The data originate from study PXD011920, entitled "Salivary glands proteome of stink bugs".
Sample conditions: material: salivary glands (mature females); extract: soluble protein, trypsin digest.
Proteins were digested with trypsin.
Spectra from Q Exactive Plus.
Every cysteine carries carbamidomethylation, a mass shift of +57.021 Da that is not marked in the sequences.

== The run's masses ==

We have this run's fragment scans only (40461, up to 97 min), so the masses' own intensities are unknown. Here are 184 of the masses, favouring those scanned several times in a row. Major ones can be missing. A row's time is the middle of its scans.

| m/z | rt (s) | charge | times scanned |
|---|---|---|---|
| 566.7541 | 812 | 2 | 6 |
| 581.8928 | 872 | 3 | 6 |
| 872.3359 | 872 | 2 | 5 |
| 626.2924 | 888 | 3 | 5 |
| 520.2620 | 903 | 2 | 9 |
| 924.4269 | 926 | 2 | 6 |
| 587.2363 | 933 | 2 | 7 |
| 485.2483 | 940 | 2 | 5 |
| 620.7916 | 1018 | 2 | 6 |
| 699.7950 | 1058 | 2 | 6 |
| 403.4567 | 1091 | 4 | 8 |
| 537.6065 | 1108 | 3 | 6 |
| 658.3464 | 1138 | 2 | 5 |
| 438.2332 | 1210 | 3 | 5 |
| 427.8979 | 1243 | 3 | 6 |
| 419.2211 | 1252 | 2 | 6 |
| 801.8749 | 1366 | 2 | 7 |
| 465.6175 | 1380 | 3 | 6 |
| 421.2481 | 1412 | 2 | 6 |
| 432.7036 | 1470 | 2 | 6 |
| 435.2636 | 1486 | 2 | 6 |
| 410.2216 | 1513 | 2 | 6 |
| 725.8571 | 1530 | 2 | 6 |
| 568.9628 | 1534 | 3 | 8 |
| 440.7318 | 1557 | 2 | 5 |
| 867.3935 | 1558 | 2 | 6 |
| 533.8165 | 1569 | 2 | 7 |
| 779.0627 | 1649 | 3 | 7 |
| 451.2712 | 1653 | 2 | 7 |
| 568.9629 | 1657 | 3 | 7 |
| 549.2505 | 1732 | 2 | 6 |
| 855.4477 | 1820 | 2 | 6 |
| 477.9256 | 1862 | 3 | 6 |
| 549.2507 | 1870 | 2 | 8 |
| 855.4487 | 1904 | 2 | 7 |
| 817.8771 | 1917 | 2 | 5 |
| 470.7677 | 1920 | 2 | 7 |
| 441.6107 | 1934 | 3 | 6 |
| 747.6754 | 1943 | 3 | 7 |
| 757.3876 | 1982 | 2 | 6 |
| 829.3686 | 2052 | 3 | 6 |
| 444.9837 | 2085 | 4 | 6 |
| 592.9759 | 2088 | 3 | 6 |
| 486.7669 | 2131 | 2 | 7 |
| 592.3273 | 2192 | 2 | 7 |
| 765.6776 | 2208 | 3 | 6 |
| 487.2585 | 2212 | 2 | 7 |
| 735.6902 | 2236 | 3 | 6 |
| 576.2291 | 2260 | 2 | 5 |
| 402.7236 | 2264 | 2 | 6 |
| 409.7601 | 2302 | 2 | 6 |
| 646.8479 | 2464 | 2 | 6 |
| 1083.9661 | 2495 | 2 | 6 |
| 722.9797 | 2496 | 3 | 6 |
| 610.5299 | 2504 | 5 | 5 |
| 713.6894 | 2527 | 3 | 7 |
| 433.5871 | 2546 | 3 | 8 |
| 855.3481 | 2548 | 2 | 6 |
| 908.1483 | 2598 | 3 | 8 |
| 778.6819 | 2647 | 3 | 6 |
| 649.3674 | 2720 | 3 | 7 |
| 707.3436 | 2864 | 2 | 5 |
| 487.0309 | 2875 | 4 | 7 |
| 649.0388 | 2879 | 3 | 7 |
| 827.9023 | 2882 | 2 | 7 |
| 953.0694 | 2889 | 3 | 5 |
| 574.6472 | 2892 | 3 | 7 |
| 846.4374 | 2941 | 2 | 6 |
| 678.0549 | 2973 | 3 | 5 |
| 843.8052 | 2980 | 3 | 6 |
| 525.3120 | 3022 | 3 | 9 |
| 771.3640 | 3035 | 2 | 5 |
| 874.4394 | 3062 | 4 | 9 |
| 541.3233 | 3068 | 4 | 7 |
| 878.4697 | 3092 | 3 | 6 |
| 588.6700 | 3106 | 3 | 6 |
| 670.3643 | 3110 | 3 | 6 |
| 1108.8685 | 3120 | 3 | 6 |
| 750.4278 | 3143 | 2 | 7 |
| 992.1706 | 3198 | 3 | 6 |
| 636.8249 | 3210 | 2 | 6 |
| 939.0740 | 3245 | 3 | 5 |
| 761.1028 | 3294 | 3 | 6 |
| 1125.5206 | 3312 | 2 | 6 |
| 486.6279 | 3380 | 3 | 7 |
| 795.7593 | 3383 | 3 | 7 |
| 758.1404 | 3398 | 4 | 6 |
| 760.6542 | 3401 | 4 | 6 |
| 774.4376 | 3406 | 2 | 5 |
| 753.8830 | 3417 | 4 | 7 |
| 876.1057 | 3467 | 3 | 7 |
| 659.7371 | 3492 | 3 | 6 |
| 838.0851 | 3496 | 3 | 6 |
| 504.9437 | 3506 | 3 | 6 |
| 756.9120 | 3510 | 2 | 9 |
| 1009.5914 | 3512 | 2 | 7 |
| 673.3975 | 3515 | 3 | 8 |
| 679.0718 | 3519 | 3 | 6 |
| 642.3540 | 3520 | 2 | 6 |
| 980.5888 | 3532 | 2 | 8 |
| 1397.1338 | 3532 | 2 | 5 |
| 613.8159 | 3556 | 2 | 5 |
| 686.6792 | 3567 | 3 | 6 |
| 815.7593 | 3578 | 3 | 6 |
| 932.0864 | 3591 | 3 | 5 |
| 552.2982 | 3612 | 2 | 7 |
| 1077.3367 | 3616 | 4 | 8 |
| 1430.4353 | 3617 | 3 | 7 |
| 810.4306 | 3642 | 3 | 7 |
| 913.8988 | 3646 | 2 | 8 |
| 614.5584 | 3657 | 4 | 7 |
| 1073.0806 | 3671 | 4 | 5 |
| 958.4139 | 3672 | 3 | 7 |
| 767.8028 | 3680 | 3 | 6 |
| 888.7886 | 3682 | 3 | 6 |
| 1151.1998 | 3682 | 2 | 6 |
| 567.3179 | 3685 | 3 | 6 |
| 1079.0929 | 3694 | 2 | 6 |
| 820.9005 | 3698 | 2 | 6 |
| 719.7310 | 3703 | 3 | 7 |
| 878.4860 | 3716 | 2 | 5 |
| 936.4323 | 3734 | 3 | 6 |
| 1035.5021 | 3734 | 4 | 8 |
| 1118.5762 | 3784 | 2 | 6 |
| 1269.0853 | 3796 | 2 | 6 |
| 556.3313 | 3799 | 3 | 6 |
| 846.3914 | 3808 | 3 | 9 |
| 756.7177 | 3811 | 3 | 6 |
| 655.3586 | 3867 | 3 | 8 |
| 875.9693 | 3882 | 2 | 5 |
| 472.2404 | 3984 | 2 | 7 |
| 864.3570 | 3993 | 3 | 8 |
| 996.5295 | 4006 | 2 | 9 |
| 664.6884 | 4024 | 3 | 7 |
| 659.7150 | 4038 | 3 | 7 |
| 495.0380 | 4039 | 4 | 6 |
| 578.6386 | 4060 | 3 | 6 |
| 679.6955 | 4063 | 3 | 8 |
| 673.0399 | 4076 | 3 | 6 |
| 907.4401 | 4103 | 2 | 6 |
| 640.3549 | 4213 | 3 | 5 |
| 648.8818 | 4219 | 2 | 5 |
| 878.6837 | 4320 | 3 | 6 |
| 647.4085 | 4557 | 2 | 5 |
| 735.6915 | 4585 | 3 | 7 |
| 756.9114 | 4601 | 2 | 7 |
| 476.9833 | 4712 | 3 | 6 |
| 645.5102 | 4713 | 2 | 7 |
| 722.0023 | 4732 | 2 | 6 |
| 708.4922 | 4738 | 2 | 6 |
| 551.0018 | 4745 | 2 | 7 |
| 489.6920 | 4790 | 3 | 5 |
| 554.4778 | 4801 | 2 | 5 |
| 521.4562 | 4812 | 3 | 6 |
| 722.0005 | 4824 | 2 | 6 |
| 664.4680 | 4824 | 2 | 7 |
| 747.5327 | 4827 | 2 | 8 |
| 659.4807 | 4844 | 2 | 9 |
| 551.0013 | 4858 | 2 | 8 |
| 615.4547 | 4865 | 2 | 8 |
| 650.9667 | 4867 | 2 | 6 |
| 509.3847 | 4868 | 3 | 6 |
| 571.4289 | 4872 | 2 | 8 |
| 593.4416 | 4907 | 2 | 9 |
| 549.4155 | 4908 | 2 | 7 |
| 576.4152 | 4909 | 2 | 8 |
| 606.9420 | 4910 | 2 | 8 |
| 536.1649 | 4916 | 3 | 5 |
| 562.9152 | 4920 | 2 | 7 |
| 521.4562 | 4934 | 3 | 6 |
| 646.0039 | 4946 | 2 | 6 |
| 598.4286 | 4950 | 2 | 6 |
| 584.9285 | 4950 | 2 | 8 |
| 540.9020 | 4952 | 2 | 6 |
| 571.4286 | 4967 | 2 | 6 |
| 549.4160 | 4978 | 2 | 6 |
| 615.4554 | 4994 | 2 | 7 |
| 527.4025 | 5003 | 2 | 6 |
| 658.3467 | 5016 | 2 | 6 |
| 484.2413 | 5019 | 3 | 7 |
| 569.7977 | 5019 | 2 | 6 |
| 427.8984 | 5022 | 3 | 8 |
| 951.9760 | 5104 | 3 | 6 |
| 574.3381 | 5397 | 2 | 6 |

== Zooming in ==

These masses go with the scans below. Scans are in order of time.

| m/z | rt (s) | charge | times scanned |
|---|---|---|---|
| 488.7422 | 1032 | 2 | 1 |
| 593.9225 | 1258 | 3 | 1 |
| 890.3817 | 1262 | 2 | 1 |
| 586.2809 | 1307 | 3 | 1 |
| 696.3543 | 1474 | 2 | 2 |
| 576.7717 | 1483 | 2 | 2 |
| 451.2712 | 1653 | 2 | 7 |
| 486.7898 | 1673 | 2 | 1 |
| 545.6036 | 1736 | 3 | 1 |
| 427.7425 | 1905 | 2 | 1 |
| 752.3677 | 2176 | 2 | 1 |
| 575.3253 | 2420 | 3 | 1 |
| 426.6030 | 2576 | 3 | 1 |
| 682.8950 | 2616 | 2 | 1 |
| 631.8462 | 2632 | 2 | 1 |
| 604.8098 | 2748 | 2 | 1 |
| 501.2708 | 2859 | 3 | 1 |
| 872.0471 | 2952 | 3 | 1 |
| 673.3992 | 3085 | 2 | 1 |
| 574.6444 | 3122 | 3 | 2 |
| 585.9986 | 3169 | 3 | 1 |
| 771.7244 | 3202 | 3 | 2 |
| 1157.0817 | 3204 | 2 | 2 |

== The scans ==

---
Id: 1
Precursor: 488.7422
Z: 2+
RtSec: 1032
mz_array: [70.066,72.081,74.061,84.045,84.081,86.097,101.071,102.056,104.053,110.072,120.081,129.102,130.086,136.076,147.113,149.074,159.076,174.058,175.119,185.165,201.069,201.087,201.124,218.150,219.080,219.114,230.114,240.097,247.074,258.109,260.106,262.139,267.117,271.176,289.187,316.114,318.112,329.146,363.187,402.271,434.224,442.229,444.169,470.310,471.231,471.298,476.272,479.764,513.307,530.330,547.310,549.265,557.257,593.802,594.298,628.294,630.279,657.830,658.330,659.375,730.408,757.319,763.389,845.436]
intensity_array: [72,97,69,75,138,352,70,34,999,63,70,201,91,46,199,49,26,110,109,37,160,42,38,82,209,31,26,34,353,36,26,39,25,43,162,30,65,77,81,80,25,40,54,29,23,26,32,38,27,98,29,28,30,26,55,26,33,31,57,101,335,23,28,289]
Peaks accounted for:
m/z 147.113: y1
m/z 218.150: y2
m/z 289.187: y3
m/z 402.271: y4
m/z 530.330: y5
m/z 659.375: y6
m/z 730.408: y7
m/z 845.436: y8
m/z 247.074: b2
m/z 318.112: b3
m/z 129.102: y1-H2O
m/z 130.086: y1-NH3
m/z 201.124: y2-NH3
m/z 271.176: y3-H2O
m/z 513.307: y5-NH3
m/z 219.080: a2
m/z 201.087: internal AE
m/z 230.114: internal EQ-CO
m/z 240.097: internal EQ-H2O
m/z 258.109: internal EQ
m/z 316.114: internal DAE
m/z 329.146: internal AEQ
m/z 442.229: internal AEQI
m/z 444.169: internal DAEQ
m/z 84.045: E-H2O immonium
m/z 84.081: K-NH3 immonium
m/z 86.097: L/I immonium
m/z 101.071: Q immonium
m/z 102.056: E immonium
m/z 104.053: M immonium
Possible peptides:
- MDAEQIAAK - 99%

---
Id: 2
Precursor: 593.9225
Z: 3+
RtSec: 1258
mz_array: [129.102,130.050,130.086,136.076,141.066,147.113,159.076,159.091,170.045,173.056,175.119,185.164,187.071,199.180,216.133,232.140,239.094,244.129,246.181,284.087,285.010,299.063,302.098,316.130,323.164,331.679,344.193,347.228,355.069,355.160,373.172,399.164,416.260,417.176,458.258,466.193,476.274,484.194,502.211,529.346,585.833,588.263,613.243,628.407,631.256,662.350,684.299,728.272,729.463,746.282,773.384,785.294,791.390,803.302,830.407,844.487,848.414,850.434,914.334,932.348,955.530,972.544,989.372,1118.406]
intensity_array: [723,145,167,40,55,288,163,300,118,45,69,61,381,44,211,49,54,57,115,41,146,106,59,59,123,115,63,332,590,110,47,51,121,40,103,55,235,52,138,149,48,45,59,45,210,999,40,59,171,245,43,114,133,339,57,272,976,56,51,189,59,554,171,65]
Peaks accounted for:
m/z 147.113: y1
m/z 246.181: y2
m/z 347.228: y3
m/z 476.274: y4
m/z 662.350: y5
m/z 331.679: y5++
m/z 791.390: y6
m/z 848.414: y7
m/z 244.129: b2
m/z 373.172: b3
m/z 502.211: b4
m/z 631.256: b5
m/z 316.130: b5++
m/z 746.282: b6
m/z 803.302: b7
m/z 932.348: b8
m/z 989.372: b9
m/z 1118.406: b10
m/z 129.102: y1-H2O
m/z 130.086: y1-NH3
m/z 458.258: y4-H2O
m/z 323.164: y5-NH3++
m/z 773.384: y6-H2O
m/z 830.407: y7-H2O
m/z 355.160: b3-H2O
m/z 613.243: b5-H2O
m/z 728.272: b6-H2O
m/z 785.294: b7-H2O
m/z 914.334: b8-H2O
m/z 216.133: a2
m/z 159.076: internal GE-CO
m/z 173.056: internal DG
m/z 187.071: internal GE
m/z 284.087: internal EDG-H2O
m/z 302.098: internal EDG
m/z 399.164: internal WET-H2O
m/z 417.176: internal WET
m/z 159.091: W immonium
Possible peptides:
- KDEEEDGEGEWETVK - 99%

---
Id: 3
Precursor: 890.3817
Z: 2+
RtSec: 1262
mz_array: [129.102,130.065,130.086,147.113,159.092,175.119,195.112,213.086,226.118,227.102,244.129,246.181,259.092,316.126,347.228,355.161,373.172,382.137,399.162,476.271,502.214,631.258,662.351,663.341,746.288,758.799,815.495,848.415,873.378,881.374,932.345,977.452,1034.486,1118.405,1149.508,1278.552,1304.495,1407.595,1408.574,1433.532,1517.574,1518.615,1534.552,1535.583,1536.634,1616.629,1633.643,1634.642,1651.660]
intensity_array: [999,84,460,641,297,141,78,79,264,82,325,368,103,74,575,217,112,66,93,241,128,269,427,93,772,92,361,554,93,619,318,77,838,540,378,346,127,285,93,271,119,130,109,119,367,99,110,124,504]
The same neutral mass as scan 2, in a different charge state and at about the same time. Recurring here: that scan's b8, b10, y1, y2, y3, y4, y5 and y7.
Peaks accounted for:
m/z 147.113: y1
m/z 246.181: y2
m/z 347.228: y3
m/z 476.271: y4
m/z 662.351: y5
m/z 848.415: y7
m/z 977.452: y8
m/z 1034.486: y9
m/z 1149.508: y10
m/z 1278.552: y11
m/z 1407.595: y12
m/z 1536.634: y13
m/z 1651.660: y14
m/z 244.129: b2
m/z 373.172: b3
m/z 502.214: b4
m/z 631.258: b5
m/z 746.288: b6
m/z 932.345: b8
m/z 1118.405: b10
m/z 1304.495: b11
m/z 1433.532: b12
m/z 1633.643: b14
m/z 129.102: y1-H2O
m/z 130.086: y1-NH3
m/z 1518.615: y13-H2O
m/z 1634.642: y14-NH3
m/z 226.118: b2-H2O
m/z 227.102: b2-NH3
m/z 355.161: b3-H2O
m/z 1616.629: b14-NH3
m/z 881.374: precursor-H2O++
m/z 259.092: internal EE
m/z 159.092: W immonium
Possible peptides:
- KDEEEDGEGEWETVK - 99%

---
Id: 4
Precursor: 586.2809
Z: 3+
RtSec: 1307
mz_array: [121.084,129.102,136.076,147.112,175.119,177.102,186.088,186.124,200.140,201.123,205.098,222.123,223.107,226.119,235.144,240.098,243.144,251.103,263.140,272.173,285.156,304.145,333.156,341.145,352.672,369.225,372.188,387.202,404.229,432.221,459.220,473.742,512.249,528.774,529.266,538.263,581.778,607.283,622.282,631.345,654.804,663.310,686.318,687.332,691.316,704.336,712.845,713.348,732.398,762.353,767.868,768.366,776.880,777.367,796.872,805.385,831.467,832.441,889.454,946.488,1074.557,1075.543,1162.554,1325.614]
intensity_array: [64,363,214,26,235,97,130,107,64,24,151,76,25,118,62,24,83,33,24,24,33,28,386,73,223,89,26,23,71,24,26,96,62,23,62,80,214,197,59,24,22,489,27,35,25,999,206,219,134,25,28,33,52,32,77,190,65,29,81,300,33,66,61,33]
Peaks accounted for:
m/z 175.119: y1
m/z 607.283: y5
m/z 304.145: y5++
m/z 704.336: y6
m/z 352.672: y6++
m/z 832.441: y7
m/z 889.454: y8
m/z 473.742: y9++
m/z 538.263: y10++
m/z 1162.554: y11
m/z 581.778: y11++
m/z 1325.614: y12
m/z 663.310: y12++
m/z 712.845: y13++
m/z 776.880: y14++
m/z 805.385: y15++
m/z 205.098: b2
m/z 333.156: b3
m/z 432.221: b4
m/z 686.318: y6-H2O
m/z 654.804: y12-NH3++
m/z 767.868: y14-H2O++
m/z 768.366: y14-NH3++
m/z 796.872: y15-NH3++
m/z 177.102: a2
m/z 404.229: a4
m/z 186.088: internal GQ
m/z 186.124: internal GK
m/z 223.107: internal YS-CO
m/z 235.144: internal VY-CO
m/z 243.144: internal GGK
m/z 251.103: internal YS
m/z 263.140: internal VY
m/z 285.156: internal GQV
m/z 372.188: internal EGGK
m/z 136.076: Y immonium
m/z 713.348: y13++ 13C
Possible peptides:
- FGQVYSEGGKPPGYDR - 99%

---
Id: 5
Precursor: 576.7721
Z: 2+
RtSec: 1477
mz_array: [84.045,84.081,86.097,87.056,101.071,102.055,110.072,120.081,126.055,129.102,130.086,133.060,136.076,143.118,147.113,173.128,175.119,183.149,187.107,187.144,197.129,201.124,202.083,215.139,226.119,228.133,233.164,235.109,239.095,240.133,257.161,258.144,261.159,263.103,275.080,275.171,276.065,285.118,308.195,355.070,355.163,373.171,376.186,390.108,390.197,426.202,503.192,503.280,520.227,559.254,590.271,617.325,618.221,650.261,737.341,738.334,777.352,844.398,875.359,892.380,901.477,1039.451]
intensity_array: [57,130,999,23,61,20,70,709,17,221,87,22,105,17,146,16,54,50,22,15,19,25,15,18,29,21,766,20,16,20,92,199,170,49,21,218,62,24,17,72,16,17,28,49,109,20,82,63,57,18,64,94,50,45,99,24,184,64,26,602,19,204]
Peaks accounted for:
m/z 147.113: y1
m/z 275.171: y2
m/z 390.197: y3
m/z 503.280: y4
m/z 617.325: y5
m/z 777.352: y6
m/z 892.380: y7
m/z 1039.451: y8
m/z 520.227: y8++
m/z 261.159: b2
m/z 376.186: b3
m/z 650.261: b5
m/z 129.102: y1-H2O
m/z 130.086: y1-NH3
m/z 257.161: y2-H2O
m/z 258.144: y2-NH3
m/z 373.171: y3-NH3
m/z 875.359: y7-NH3
m/z 233.164: a2
m/z 228.133: internal NL
m/z 235.109: internal FD-CO
m/z 263.103: internal FD
m/z 275.080: internal CN
m/z 276.065: internal DC
m/z 390.108: internal DCN
m/z 503.192: internal DCNL
m/z 84.045: Q-NH3 immonium
m/z 84.081: K-NH3 immonium
m/z 86.097: L/I immonium
m/z 87.056: N immonium
m/z 101.071: Q immonium
m/z 120.081: F immonium
Possible peptides:
- LFDCNLDQK - 99%

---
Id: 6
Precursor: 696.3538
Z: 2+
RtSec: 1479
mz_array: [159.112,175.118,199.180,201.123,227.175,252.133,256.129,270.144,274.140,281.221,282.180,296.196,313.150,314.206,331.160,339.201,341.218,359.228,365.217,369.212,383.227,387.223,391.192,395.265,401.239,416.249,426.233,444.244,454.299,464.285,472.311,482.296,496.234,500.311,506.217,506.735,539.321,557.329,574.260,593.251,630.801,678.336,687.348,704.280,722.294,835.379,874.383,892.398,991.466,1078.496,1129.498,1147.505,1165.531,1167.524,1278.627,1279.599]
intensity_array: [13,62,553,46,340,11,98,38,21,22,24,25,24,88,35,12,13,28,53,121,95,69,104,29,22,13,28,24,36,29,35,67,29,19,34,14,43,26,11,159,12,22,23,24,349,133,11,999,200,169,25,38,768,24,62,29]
Peaks accounted for:
m/z 175.118: y1
m/z 391.192: y3
m/z 506.217: y4
m/z 593.251: y5
m/z 722.294: y6
m/z 835.379: y7
m/z 892.398: y8
m/z 991.466: y9
m/z 496.234: y9++
m/z 1078.496: y10
m/z 1165.531: y11
m/z 227.175: b2
m/z 314.206: b3
m/z 401.239: b4
m/z 500.311: b5
m/z 557.329: b6
m/z 704.280: y6-H2O
m/z 874.383: y8-H2O
m/z 574.260: y11-H2O++
m/z 630.801: y12-H2O++
m/z 296.196: b3-H2O
m/z 383.227: b4-H2O
m/z 482.296: b5-H2O
m/z 539.321: b6-H2O
m/z 199.180: a2
m/z 472.311: a5
m/z 687.348: precursor-H2O++
m/z 201.123: internal LS
m/z 256.129: internal SSV-H2O
m/z 274.140: internal SSV
m/z 331.160: internal SSVG
m/z 387.223: internal LSSV
Possible peptides:
- ILSSVGIESDSER - 99%

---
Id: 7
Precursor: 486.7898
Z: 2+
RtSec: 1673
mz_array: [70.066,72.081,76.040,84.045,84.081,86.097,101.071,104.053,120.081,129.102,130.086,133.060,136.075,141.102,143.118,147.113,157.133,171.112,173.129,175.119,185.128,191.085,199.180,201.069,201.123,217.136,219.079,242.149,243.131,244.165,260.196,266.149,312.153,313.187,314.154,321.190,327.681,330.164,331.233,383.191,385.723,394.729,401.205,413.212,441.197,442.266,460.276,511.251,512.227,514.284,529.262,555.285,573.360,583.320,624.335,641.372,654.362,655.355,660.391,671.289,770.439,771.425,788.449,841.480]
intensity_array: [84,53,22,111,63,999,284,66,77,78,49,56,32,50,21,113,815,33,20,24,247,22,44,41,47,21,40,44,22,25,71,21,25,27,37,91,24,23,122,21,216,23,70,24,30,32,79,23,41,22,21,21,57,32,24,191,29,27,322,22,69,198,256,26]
Peaks accounted for:
m/z 147.113: y1
m/z 260.196: y2
m/z 331.233: y3
m/z 460.276: y4
m/z 573.360: y5
m/z 660.391: y6
m/z 788.449: y7
m/z 394.729: y7++
m/z 185.128: b2
m/z 313.187: b3
m/z 129.102: y1-H2O
m/z 130.086: y1-NH3
m/z 442.266: y4-H2O
m/z 770.439: y7-H2O
m/z 771.425: y7-NH3
m/z 385.723: y7-H2O++
m/z 383.191: b4-NH3
m/z 624.335: b6-H2O
m/z 157.133: a2
m/z 173.129: internal SL-CO
m/z 201.123: internal SL
m/z 242.149: internal LQ
m/z 243.131: internal LE
m/z 312.153: internal SLE-H2O
m/z 330.164: internal SLE
m/z 401.205: internal SLEA
m/z 84.045: E-H2O immonium
m/z 84.081: K-NH3 immonium
m/z 86.097: L/I immonium
m/z 101.071: Q immonium
Possible peptides:
- ALQSLEALK - 98%

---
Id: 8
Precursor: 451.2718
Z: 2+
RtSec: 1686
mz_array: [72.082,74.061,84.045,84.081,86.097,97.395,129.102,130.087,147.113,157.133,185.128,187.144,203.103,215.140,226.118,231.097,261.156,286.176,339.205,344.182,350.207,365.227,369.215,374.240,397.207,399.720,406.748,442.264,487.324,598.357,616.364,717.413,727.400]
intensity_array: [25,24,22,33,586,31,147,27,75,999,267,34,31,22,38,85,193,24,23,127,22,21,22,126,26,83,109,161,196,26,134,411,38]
Peaks accounted for:
m/z 147.113: y1
m/z 261.156: y2
m/z 374.240: y3
m/z 487.324: y4
m/z 616.364: y5
m/z 717.413: y6
m/z 185.128: b2
m/z 286.176: b3
m/z 129.102: y1-H2O
m/z 130.087: y1-NH3
m/z 598.357: y5-H2O
m/z 350.207: y6-H2O++
m/z 406.748: y7-H2O++
m/z 397.207: b4-H2O
m/z 157.133: a2
m/z 442.264: precursor-H2O++
m/z 187.144: internal LT-CO
m/z 203.103: internal TE-CO
m/z 215.140: internal LT
m/z 231.097: internal TE
m/z 344.182: internal LTE
m/z 74.061: T immonium
m/z 84.045: E-H2O immonium
m/z 84.081: K-NH3 immonium
m/z 86.097: L/I immonium
Possible peptides:
- ALTELLNK - 99%

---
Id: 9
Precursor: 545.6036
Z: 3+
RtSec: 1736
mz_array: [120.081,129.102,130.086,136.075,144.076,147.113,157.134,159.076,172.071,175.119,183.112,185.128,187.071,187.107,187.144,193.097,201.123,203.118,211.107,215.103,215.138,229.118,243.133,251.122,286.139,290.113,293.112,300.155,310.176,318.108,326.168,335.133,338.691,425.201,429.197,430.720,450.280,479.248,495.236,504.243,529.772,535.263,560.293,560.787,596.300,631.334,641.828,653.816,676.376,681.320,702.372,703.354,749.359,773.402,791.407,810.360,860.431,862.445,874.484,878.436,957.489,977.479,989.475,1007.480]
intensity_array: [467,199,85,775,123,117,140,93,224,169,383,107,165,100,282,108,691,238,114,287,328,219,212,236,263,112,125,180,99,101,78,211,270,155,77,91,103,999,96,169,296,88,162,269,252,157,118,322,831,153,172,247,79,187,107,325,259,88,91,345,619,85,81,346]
Peaks accounted for:
m/z 175.119: y1
m/z 560.293: y4
m/z 631.334: y5
m/z 702.372: y6
m/z 773.402: y7
m/z 860.431: y8
m/z 430.720: y8++
m/z 957.489: y9
m/z 479.248: y9++
m/z 529.772: y10++
m/z 172.071: b2
m/z 335.133: b3
m/z 203.118: y3-H2O++
m/z 641.828: y12-H2O++
m/z 318.108: b3-NH3
m/z 144.076: a2
m/z 286.139: internal TPS
m/z 535.263: internal PSAAAH
m/z 120.081: F immonium
m/z 136.075: Y immonium
Possible peptides:
- NGYELTPSAAAHFTR - 99%
Another precursor seems to contribute: EVVDALESDPEFRK/3 at m/z 545.27, with y1 147.113, b2 229.118, y3 450.280, y5 676.376, y6 791.407, y7 878.436, y8 1007.480

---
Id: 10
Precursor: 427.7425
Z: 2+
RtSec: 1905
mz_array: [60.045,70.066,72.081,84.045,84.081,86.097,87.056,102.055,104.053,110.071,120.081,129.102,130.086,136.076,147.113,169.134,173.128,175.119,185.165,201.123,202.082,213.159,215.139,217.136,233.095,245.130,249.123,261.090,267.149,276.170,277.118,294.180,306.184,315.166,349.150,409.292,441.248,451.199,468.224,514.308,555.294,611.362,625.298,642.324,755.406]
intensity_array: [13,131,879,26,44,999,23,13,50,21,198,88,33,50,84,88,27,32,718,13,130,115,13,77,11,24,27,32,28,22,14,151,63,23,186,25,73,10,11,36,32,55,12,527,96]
Peaks accounted for:
m/z 147.113: y1
m/z 294.180: y2
m/z 441.248: y3
m/z 555.294: y4
m/z 642.324: y5
m/z 755.406: y6
m/z 213.159: b2
m/z 129.102: y1-H2O
m/z 130.086: y1-NH3
m/z 276.170: y2-H2O
m/z 625.298: y5-NH3
m/z 185.165: a2
m/z 173.128: internal IS-CO
m/z 201.123: internal IS
m/z 202.082: internal SN
m/z 315.166: internal ISN
m/z 349.150: internal SNF
m/z 60.045: S immonium
m/z 72.081: V immonium
m/z 84.081: K-NH3 immonium
m/z 86.097: L/I immonium
m/z 87.056: N immonium
m/z 120.081: F immonium
Possible peptides:
- VISNFFK - 95%

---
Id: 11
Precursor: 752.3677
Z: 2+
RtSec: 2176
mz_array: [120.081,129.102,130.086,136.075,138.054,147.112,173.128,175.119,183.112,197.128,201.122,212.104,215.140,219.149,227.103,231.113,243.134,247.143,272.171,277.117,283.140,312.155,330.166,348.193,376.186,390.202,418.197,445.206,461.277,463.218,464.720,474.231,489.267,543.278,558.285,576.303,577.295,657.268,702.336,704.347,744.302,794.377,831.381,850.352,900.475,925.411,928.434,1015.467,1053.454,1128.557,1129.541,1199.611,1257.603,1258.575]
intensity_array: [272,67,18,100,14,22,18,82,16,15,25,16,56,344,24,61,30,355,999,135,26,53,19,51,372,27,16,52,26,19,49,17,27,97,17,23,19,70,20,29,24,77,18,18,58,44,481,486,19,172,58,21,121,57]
Peaks accounted for:
m/z 175.119: y1
m/z 272.171: y2
m/z 474.231: y4
m/z 702.336: y6
m/z 831.381: y7
m/z 928.434: y8
m/z 464.720: y8++
m/z 1015.467: y9
m/z 1128.557: y10
m/z 1257.603: y11
m/z 247.143: b2
m/z 376.186: b3
m/z 489.267: b4
m/z 576.303: b5
m/z 558.285: b5-H2O
m/z 219.149: a2
m/z 348.193: a3
m/z 461.277: a4
m/z 173.128: internal IS-CO
m/z 183.112: internal IS-H2O
m/z 201.122: internal IS
m/z 215.140: internal EI-CO
m/z 227.103: internal PE
m/z 243.134: internal EI
m/z 277.117: internal FE
m/z 312.155: internal EIS-H2O
m/z 330.166: internal EIS
m/z 390.202: internal FEI
m/z 657.268: internal PELDSD
m/z 120.081: F immonium
Possible peptides:
- VFEISPELDSDPR - 99%

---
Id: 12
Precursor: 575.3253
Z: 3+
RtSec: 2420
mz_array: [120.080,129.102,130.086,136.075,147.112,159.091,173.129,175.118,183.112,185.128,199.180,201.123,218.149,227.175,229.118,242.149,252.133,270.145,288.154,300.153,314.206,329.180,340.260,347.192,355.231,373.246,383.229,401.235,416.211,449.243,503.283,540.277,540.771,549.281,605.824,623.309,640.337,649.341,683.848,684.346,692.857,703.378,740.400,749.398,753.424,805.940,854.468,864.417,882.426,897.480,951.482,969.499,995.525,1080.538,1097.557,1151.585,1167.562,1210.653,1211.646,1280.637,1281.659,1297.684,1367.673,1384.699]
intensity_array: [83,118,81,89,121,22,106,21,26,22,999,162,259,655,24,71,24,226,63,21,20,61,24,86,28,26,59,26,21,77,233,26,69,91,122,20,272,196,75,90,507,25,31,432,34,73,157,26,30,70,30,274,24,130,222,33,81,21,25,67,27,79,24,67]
Peaks accounted for:
m/z 147.112: y1
m/z 218.149: y2
m/z 347.192: y3
m/z 503.283: y5
m/z 640.337: y6
m/z 753.424: y7
m/z 854.468: y8
m/z 969.499: y9
m/z 1097.557: y10
m/z 549.281: y10++
m/z 605.824: y11++
m/z 1297.684: y12
m/z 649.341: y12++
m/z 1384.699: y13
m/z 692.857: y13++
m/z 749.398: y14++
m/z 805.940: y15++
m/z 227.175: b2
m/z 340.260: b3
m/z 129.102: y1-H2O
m/z 130.086: y1-NH3
m/z 201.123: y2-NH3
m/z 329.180: y3-H2O
m/z 623.309: y6-NH3
m/z 951.482: y9-H2O
m/z 1080.538: y10-NH3
m/z 540.277: y10-H2O++
m/z 540.771: y10-NH3++
m/z 1280.637: y12-NH3
m/z 1367.673: y13-NH3
m/z 683.848: y13-H2O++
m/z 684.346: y13-NH3++
m/z 199.180: a2
m/z 229.118: internal VE
m/z 242.149: internal LQ
m/z 270.145: internal ISS-H2O
m/z 288.154: internal ISS
m/z 300.153: internal VEA
m/z 314.206: internal LIS
m/z 416.211: internal SSLQ
Possible peptides:
- ILISSLQDTLHGVEAK - 99%

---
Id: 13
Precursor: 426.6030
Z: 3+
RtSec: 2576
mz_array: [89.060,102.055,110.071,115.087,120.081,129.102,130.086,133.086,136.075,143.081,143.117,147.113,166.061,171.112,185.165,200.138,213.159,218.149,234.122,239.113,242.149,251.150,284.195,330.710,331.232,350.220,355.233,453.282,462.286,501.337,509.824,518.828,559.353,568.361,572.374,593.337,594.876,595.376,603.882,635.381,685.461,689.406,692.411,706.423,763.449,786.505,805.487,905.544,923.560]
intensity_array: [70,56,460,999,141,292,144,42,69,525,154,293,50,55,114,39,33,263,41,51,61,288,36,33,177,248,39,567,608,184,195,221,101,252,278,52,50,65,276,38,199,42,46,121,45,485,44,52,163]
Peaks accounted for:
m/z 147.113: y1
m/z 218.149: y2
m/z 331.232: y3
m/z 501.337: y5
m/z 572.374: y6
m/z 685.461: y7
m/z 786.505: y8
m/z 923.560: y9
m/z 462.286: y9++
m/z 518.828: y10++
m/z 568.361: y11++
m/z 603.882: y12++
m/z 143.081: b2
m/z 242.149: b3
m/z 355.233: b4
m/z 593.337: b6
m/z 706.423: b7
m/z 129.102: y1-H2O
m/z 130.086: y1-NH3
m/z 200.138: y2-H2O
m/z 905.544: y9-H2O
m/z 453.282: y9-H2O++
m/z 509.824: y10-H2O++
m/z 559.353: y11-H2O++
m/z 594.876: y12-H2O++
m/z 115.087: a2
m/z 143.117: internal AV-CO
m/z 171.112: internal AV
m/z 185.165: internal VL-CO
m/z 213.159: internal VL
m/z 239.113: internal HT
m/z 251.150: internal LH
m/z 284.195: internal AVL
m/z 110.071: H immonium
m/z 595.376: y12-H2O++ 13C
Possible peptides:
- AAVLHTLAGLLAK - 99%

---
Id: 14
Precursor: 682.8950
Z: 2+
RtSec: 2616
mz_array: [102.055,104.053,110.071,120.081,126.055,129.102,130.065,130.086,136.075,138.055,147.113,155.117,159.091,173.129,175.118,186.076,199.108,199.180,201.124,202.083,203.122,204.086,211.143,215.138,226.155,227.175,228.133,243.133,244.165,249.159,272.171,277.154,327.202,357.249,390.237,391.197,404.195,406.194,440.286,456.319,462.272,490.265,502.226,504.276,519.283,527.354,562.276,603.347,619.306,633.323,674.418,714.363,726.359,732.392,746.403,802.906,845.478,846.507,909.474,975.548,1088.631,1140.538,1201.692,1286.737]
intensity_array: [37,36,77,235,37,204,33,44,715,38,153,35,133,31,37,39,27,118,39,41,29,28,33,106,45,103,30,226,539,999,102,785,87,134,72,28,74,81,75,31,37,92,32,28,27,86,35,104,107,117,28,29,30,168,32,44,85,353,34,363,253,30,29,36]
Peaks accounted for:
m/z 147.113: y1
m/z 244.165: y2
m/z 357.249: y3
m/z 456.319: y4
m/z 527.354: y5
m/z 846.507: y8
m/z 975.548: y9
m/z 1088.631: y10
m/z 277.154: b2
m/z 390.237: b3
m/z 519.283: b4
m/z 909.474: b8
m/z 129.102: y1-H2O
m/z 130.086: y1-NH3
m/z 226.155: y2-H2O
m/z 249.159: a2
m/z 199.180: internal LI-CO
m/z 211.143: internal IP
m/z 215.138: internal IE-CO
m/z 227.175: internal LI
m/z 228.133: internal GVA
m/z 243.133: internal IE
m/z 327.202: internal GVAV
m/z 391.197: internal YGVA
m/z 406.194: internal IEY
m/z 102.055: E immonium
m/z 136.075: Y immonium
Possible peptides:
- YLIEYGVAVIPK - 99%

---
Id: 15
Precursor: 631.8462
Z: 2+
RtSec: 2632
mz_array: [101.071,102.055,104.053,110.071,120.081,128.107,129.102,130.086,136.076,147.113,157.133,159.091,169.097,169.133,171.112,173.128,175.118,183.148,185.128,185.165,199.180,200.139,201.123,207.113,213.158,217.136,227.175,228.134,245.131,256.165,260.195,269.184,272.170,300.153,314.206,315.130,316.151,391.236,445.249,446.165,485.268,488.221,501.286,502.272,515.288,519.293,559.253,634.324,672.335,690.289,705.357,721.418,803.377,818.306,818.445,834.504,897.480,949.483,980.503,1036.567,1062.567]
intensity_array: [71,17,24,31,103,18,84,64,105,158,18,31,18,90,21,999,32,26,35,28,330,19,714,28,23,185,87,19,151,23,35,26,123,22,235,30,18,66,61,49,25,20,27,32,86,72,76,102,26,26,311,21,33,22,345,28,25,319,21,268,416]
Peaks accounted for:
m/z 147.113: y1
m/z 260.195: y2
m/z 391.236: y3
m/z 519.293: y4
m/z 634.324: y5
m/z 705.357: y6
m/z 818.445: y7
m/z 949.483: y8
m/z 1062.567: y9
m/z 201.123: b2
m/z 314.206: b3
m/z 445.249: b4
m/z 129.102: y1-H2O
m/z 130.086: y1-NH3
m/z 501.286: y4-H2O
m/z 502.272: y4-NH3
m/z 173.128: a2
m/z 157.133: internal LA-CO
m/z 185.128: internal LA
m/z 185.165: internal VL-CO
m/z 213.158: internal VL
m/z 217.136: internal LM-CO
m/z 245.131: internal LM
m/z 300.153: internal LAD
m/z 315.130: internal ADQ
m/z 101.071: Q immonium
m/z 104.053: M immonium
Possible peptides:
- TVLMLADQMIK - 99%

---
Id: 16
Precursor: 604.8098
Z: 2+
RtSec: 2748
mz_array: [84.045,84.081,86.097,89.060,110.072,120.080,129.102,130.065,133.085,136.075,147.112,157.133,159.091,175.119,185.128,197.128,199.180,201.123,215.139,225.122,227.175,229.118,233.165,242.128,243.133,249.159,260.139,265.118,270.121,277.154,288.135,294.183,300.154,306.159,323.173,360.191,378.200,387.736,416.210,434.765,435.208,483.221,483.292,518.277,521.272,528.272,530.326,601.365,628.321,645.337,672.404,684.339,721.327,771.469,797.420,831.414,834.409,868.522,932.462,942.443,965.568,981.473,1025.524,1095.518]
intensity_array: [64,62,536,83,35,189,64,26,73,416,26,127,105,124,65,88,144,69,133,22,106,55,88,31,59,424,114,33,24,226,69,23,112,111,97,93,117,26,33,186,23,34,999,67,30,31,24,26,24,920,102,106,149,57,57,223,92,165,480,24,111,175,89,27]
Peaks accounted for:
m/z 175.119: y1
m/z 306.159: y2
m/z 645.337: y5
m/z 323.173: y5++
m/z 831.414: y6
m/z 416.210: y6++
m/z 932.462: y7
m/z 1095.518: y8
m/z 277.154: b2
m/z 378.200: b3
m/z 360.191: b3-H2O
m/z 249.159: a2
m/z 215.139: internal LE-CO
m/z 225.122: internal LE-H2O
m/z 243.133: internal LE
m/z 260.139: internal TW-CO
m/z 265.118: internal YT
m/z 270.121: internal TW-H2O
m/z 288.135: internal TW
m/z 84.045: E-H2O immonium
m/z 86.097: L/I immonium
m/z 136.075: Y immonium
m/z 159.091: W immonium
Possible peptides:
- LYTWPLEMR - 99%

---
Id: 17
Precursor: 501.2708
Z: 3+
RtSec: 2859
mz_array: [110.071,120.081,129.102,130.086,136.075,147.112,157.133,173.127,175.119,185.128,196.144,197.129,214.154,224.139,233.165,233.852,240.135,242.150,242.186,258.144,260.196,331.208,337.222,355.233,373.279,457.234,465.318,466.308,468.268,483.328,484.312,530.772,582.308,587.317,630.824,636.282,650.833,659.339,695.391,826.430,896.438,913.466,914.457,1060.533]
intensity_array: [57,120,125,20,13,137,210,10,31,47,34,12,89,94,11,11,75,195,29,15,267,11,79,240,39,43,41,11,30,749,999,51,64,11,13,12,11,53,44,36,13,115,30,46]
Peaks accounted for:
m/z 175.119: y1
m/z 331.208: y3
m/z 468.268: y4
m/z 582.308: y5
m/z 695.391: y6
m/z 826.430: y7
m/z 913.466: y8
m/z 457.234: y8++
m/z 1060.533: y9
m/z 530.772: y9++
m/z 587.317: y10++
m/z 630.824: y11++
m/z 659.339: y12++
m/z 185.128: b2
m/z 242.150: b3
m/z 896.438: y8-NH3
m/z 650.833: y12-NH3++
m/z 224.139: b3-H2O
m/z 157.133: a2
m/z 214.154: a3
m/z 240.135: internal LGS-H2O
m/z 258.144: internal LGS
m/z 110.071: H immonium
m/z 120.081: F immonium
Possible peptides:
- ALGSLFSMLNHGVR - 99%

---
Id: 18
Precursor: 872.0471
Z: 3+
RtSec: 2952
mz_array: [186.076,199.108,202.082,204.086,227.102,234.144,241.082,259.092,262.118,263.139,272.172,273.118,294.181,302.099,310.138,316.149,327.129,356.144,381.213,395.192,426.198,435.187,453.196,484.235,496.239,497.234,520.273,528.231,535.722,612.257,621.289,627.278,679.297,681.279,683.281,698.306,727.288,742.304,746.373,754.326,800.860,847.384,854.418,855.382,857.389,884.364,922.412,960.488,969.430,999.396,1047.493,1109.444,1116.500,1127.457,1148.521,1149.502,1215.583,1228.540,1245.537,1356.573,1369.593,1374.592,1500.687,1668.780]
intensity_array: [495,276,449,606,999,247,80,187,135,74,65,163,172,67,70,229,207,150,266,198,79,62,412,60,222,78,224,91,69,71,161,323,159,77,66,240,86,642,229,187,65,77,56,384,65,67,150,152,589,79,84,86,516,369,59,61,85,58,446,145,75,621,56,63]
Peaks accounted for:
m/z 234.144: y2
m/z 381.213: y3
m/z 496.239: y4
m/z 627.278: y5
m/z 742.304: y6
m/z 855.382: y7
m/z 969.430: y8
m/z 1116.500: y9
m/z 1245.537: y10
m/z 1374.592: y11
m/z 202.082: b2
m/z 273.118: b3
m/z 698.306: b7
m/z 884.364: b9
m/z 1127.457: b12
m/z 1369.593: b14
m/z 1356.573: y11-H2O
m/z 681.279: b7-NH3
m/z 1109.444: b12-H2O
m/z 241.082: internal EE-H2O
m/z 259.092: internal EE
m/z 262.118: internal FN
m/z 302.099: internal DEG
m/z 327.129: internal PND
m/z 426.198: internal PNDV
m/z 497.234: internal PNDVA
m/z 612.257: internal PNDVAD
Possible peptides:
- SNAPNDVADEGGIEEFNLDMDFSK - 99%

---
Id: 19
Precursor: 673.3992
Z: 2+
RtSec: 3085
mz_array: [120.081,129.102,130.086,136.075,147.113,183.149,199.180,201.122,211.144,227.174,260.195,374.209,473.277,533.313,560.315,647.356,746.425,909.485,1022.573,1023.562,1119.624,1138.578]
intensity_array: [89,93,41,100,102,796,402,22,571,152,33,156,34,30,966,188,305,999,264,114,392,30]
Peaks accounted for: no ion series assigned
Possible peptides: no peptide assigned

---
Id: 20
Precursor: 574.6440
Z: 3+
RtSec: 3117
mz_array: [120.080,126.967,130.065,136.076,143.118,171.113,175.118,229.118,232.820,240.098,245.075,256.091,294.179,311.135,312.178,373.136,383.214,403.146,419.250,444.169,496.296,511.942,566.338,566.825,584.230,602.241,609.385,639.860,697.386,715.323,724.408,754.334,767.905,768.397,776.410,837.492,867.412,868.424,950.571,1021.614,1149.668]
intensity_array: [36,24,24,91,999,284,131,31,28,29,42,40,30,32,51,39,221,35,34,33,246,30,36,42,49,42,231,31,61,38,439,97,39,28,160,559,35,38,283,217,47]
Peaks accounted for:
m/z 175.118: y1
m/z 312.178: y2
m/z 383.214: y3
m/z 496.296: y4
m/z 609.385: y5
m/z 724.408: y6
m/z 837.492: y7
m/z 419.250: y7++
m/z 950.571: y8
m/z 1021.614: y9
m/z 1149.668: y10
m/z 639.860: y11++
m/z 776.410: y14++
m/z 171.113: b2
m/z 566.338: y10-H2O++
m/z 566.825: y10-NH3++
m/z 754.334: b8-H2O
m/z 867.412: b9-H2O
m/z 143.118: a2
m/z 229.118: internal ID
m/z 245.075: internal DE
m/z 373.136: internal DEQ
m/z 403.146: internal GTDE
m/z 444.169: internal DEQA
Possible peptides:
- GLGTDEQAIIDILAHR - 99%

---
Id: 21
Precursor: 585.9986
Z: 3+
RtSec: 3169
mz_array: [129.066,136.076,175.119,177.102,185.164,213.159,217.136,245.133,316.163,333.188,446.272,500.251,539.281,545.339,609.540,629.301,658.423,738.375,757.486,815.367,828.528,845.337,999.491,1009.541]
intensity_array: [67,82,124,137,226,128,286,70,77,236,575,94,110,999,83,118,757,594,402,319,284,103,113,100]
Peaks accounted for:
m/z 175.119: y1
m/z 333.188: y3
m/z 446.272: y4
m/z 545.339: y5
m/z 658.423: y6
m/z 757.486: y7
m/z 828.528: y8
m/z 245.133: b2
m/z 629.301: b7
m/z 815.367: b9
m/z 999.491: b11
m/z 316.163: y3-NH3
m/z 217.136: a2
m/z 129.066: internal GA
m/z 185.164: internal VL-CO
m/z 213.159: internal VL
Possible peptides:
- MIGGAAQADLAVLVISAR - 99%

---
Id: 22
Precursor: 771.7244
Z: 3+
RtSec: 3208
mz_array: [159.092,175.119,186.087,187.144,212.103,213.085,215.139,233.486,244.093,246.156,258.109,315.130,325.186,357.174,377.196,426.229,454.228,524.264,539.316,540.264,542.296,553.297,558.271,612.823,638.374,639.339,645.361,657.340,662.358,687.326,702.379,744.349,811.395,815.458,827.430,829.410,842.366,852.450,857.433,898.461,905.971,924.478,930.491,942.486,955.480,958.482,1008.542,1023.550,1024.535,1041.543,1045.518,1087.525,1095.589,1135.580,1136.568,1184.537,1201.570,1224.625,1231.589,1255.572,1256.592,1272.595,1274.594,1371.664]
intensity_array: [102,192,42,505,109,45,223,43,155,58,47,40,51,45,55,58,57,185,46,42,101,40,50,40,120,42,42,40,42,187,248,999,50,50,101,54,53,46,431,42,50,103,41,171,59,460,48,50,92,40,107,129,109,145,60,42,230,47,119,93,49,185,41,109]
Peaks accounted for:
m/z 175.119: y1
m/z 246.156: y2
m/z 377.196: y3
m/z 524.264: y4
m/z 687.326: y5
m/z 744.349: y6
m/z 857.433: y7
m/z 958.482: y8
m/z 1087.525: y9
m/z 1201.570: y10
m/z 1272.595: y11
m/z 1371.664: y12
m/z 215.139: b2
m/z 829.410: b9
m/z 942.486: b10
m/z 1184.537: y10-NH3
m/z 1255.572: y11-NH3
m/z 454.228: b5-H2O
m/z 553.297: b6-H2O
m/z 811.395: b9-H2O
m/z 924.478: b10-H2O
m/z 1023.550: b11-H2O
m/z 1024.535: b11-NH3
m/z 187.144: a2
m/z 186.087: internal AN
m/z 244.093: internal NE
m/z 258.109: internal GEA
m/z 315.130: internal ANE
m/z 357.174: internal GEAV
Possible peptides:
- TIGEAVNSGLVANETLGYFMAR - 99%
Another precursor seems to contribute: ETVVEVPNITWDDIGGLDNVK/3 at m/z 771.72, with y6 645.361, y7 702.379, y8 815.458, y9 930.491, y10 1045.518, y11 1231.589

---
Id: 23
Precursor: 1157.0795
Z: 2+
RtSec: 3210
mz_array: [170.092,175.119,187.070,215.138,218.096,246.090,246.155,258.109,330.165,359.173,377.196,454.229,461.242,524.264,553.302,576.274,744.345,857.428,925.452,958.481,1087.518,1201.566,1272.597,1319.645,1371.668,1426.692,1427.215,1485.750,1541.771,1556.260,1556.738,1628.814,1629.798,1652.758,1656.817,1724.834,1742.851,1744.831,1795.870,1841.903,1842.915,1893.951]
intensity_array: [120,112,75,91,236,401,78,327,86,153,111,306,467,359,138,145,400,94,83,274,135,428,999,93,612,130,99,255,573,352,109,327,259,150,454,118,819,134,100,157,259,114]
The same neutral mass as scan 22, in a different charge state and at about the same time. The peaks in common include scan 22's y4, y6, y7, y8, y9, y10, y11 and y12.
Peaks accounted for:
m/z 175.119: y1
m/z 246.155: y2
m/z 377.196: y3
m/z 524.264: y4
m/z 744.345: y6
m/z 857.428: y7
m/z 958.481: y8
m/z 1087.518: y9
m/z 1201.566: y10
m/z 1272.597: y11
m/z 1371.668: y12
m/z 1541.771: y14
m/z 1628.814: y15
m/z 1742.851: y16
m/z 1841.903: y17
m/z 215.138: b2
m/z 1724.834: y16-H2O
m/z 454.229: b5-H2O
m/z 553.302: b6-H2O
m/z 925.452: b10-NH3
m/z 187.070: internal GE
m/z 258.109: internal GEA
m/z 1842.915: y17 13C
Possible peptides:
- TIGEAVNSGLVANETLGYFMAR - 99%

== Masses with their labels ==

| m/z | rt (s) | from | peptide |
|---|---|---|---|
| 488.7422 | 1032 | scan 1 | MDAEQIAAK |
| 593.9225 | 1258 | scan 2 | KDEEEDGEGEWETVK |
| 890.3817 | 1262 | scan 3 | KDEEEDGEGEWETVK |
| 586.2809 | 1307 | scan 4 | FGQVYSEGGKPPGYDR |
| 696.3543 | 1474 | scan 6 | ILSSVGIESDSER |
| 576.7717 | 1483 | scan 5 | LFDCNLDQK |
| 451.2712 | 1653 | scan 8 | ALTELLNK |
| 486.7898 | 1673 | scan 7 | ALQSLEALK |
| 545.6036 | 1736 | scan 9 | NGYELTPSAAAHFTR |
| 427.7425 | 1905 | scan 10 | VISNFFK |
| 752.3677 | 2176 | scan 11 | VFEISPELDSDPR |
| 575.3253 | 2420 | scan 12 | ILISSLQDTLHGVEAK |
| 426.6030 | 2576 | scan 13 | AAVLHTLAGLLAK |
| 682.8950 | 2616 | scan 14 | YLIEYGVAVIPK |
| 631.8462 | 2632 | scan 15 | TVLMLADQMIK |
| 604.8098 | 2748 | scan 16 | LYTWPLEMR |
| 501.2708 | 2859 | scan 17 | ALGSLFSMLNHGVR |
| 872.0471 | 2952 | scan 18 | SNAPNDVADEGGIEEFNLDMDFSK |
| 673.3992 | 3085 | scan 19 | no label |
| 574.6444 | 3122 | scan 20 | GLGTDEQAIIDILAHR |
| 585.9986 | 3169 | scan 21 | MIGGAAQADLAVLVISAR |
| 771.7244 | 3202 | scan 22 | TIGEAVNSGLVANETLGYFMAR |
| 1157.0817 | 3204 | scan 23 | TIGEAVNSGLVANETLGYFMAR |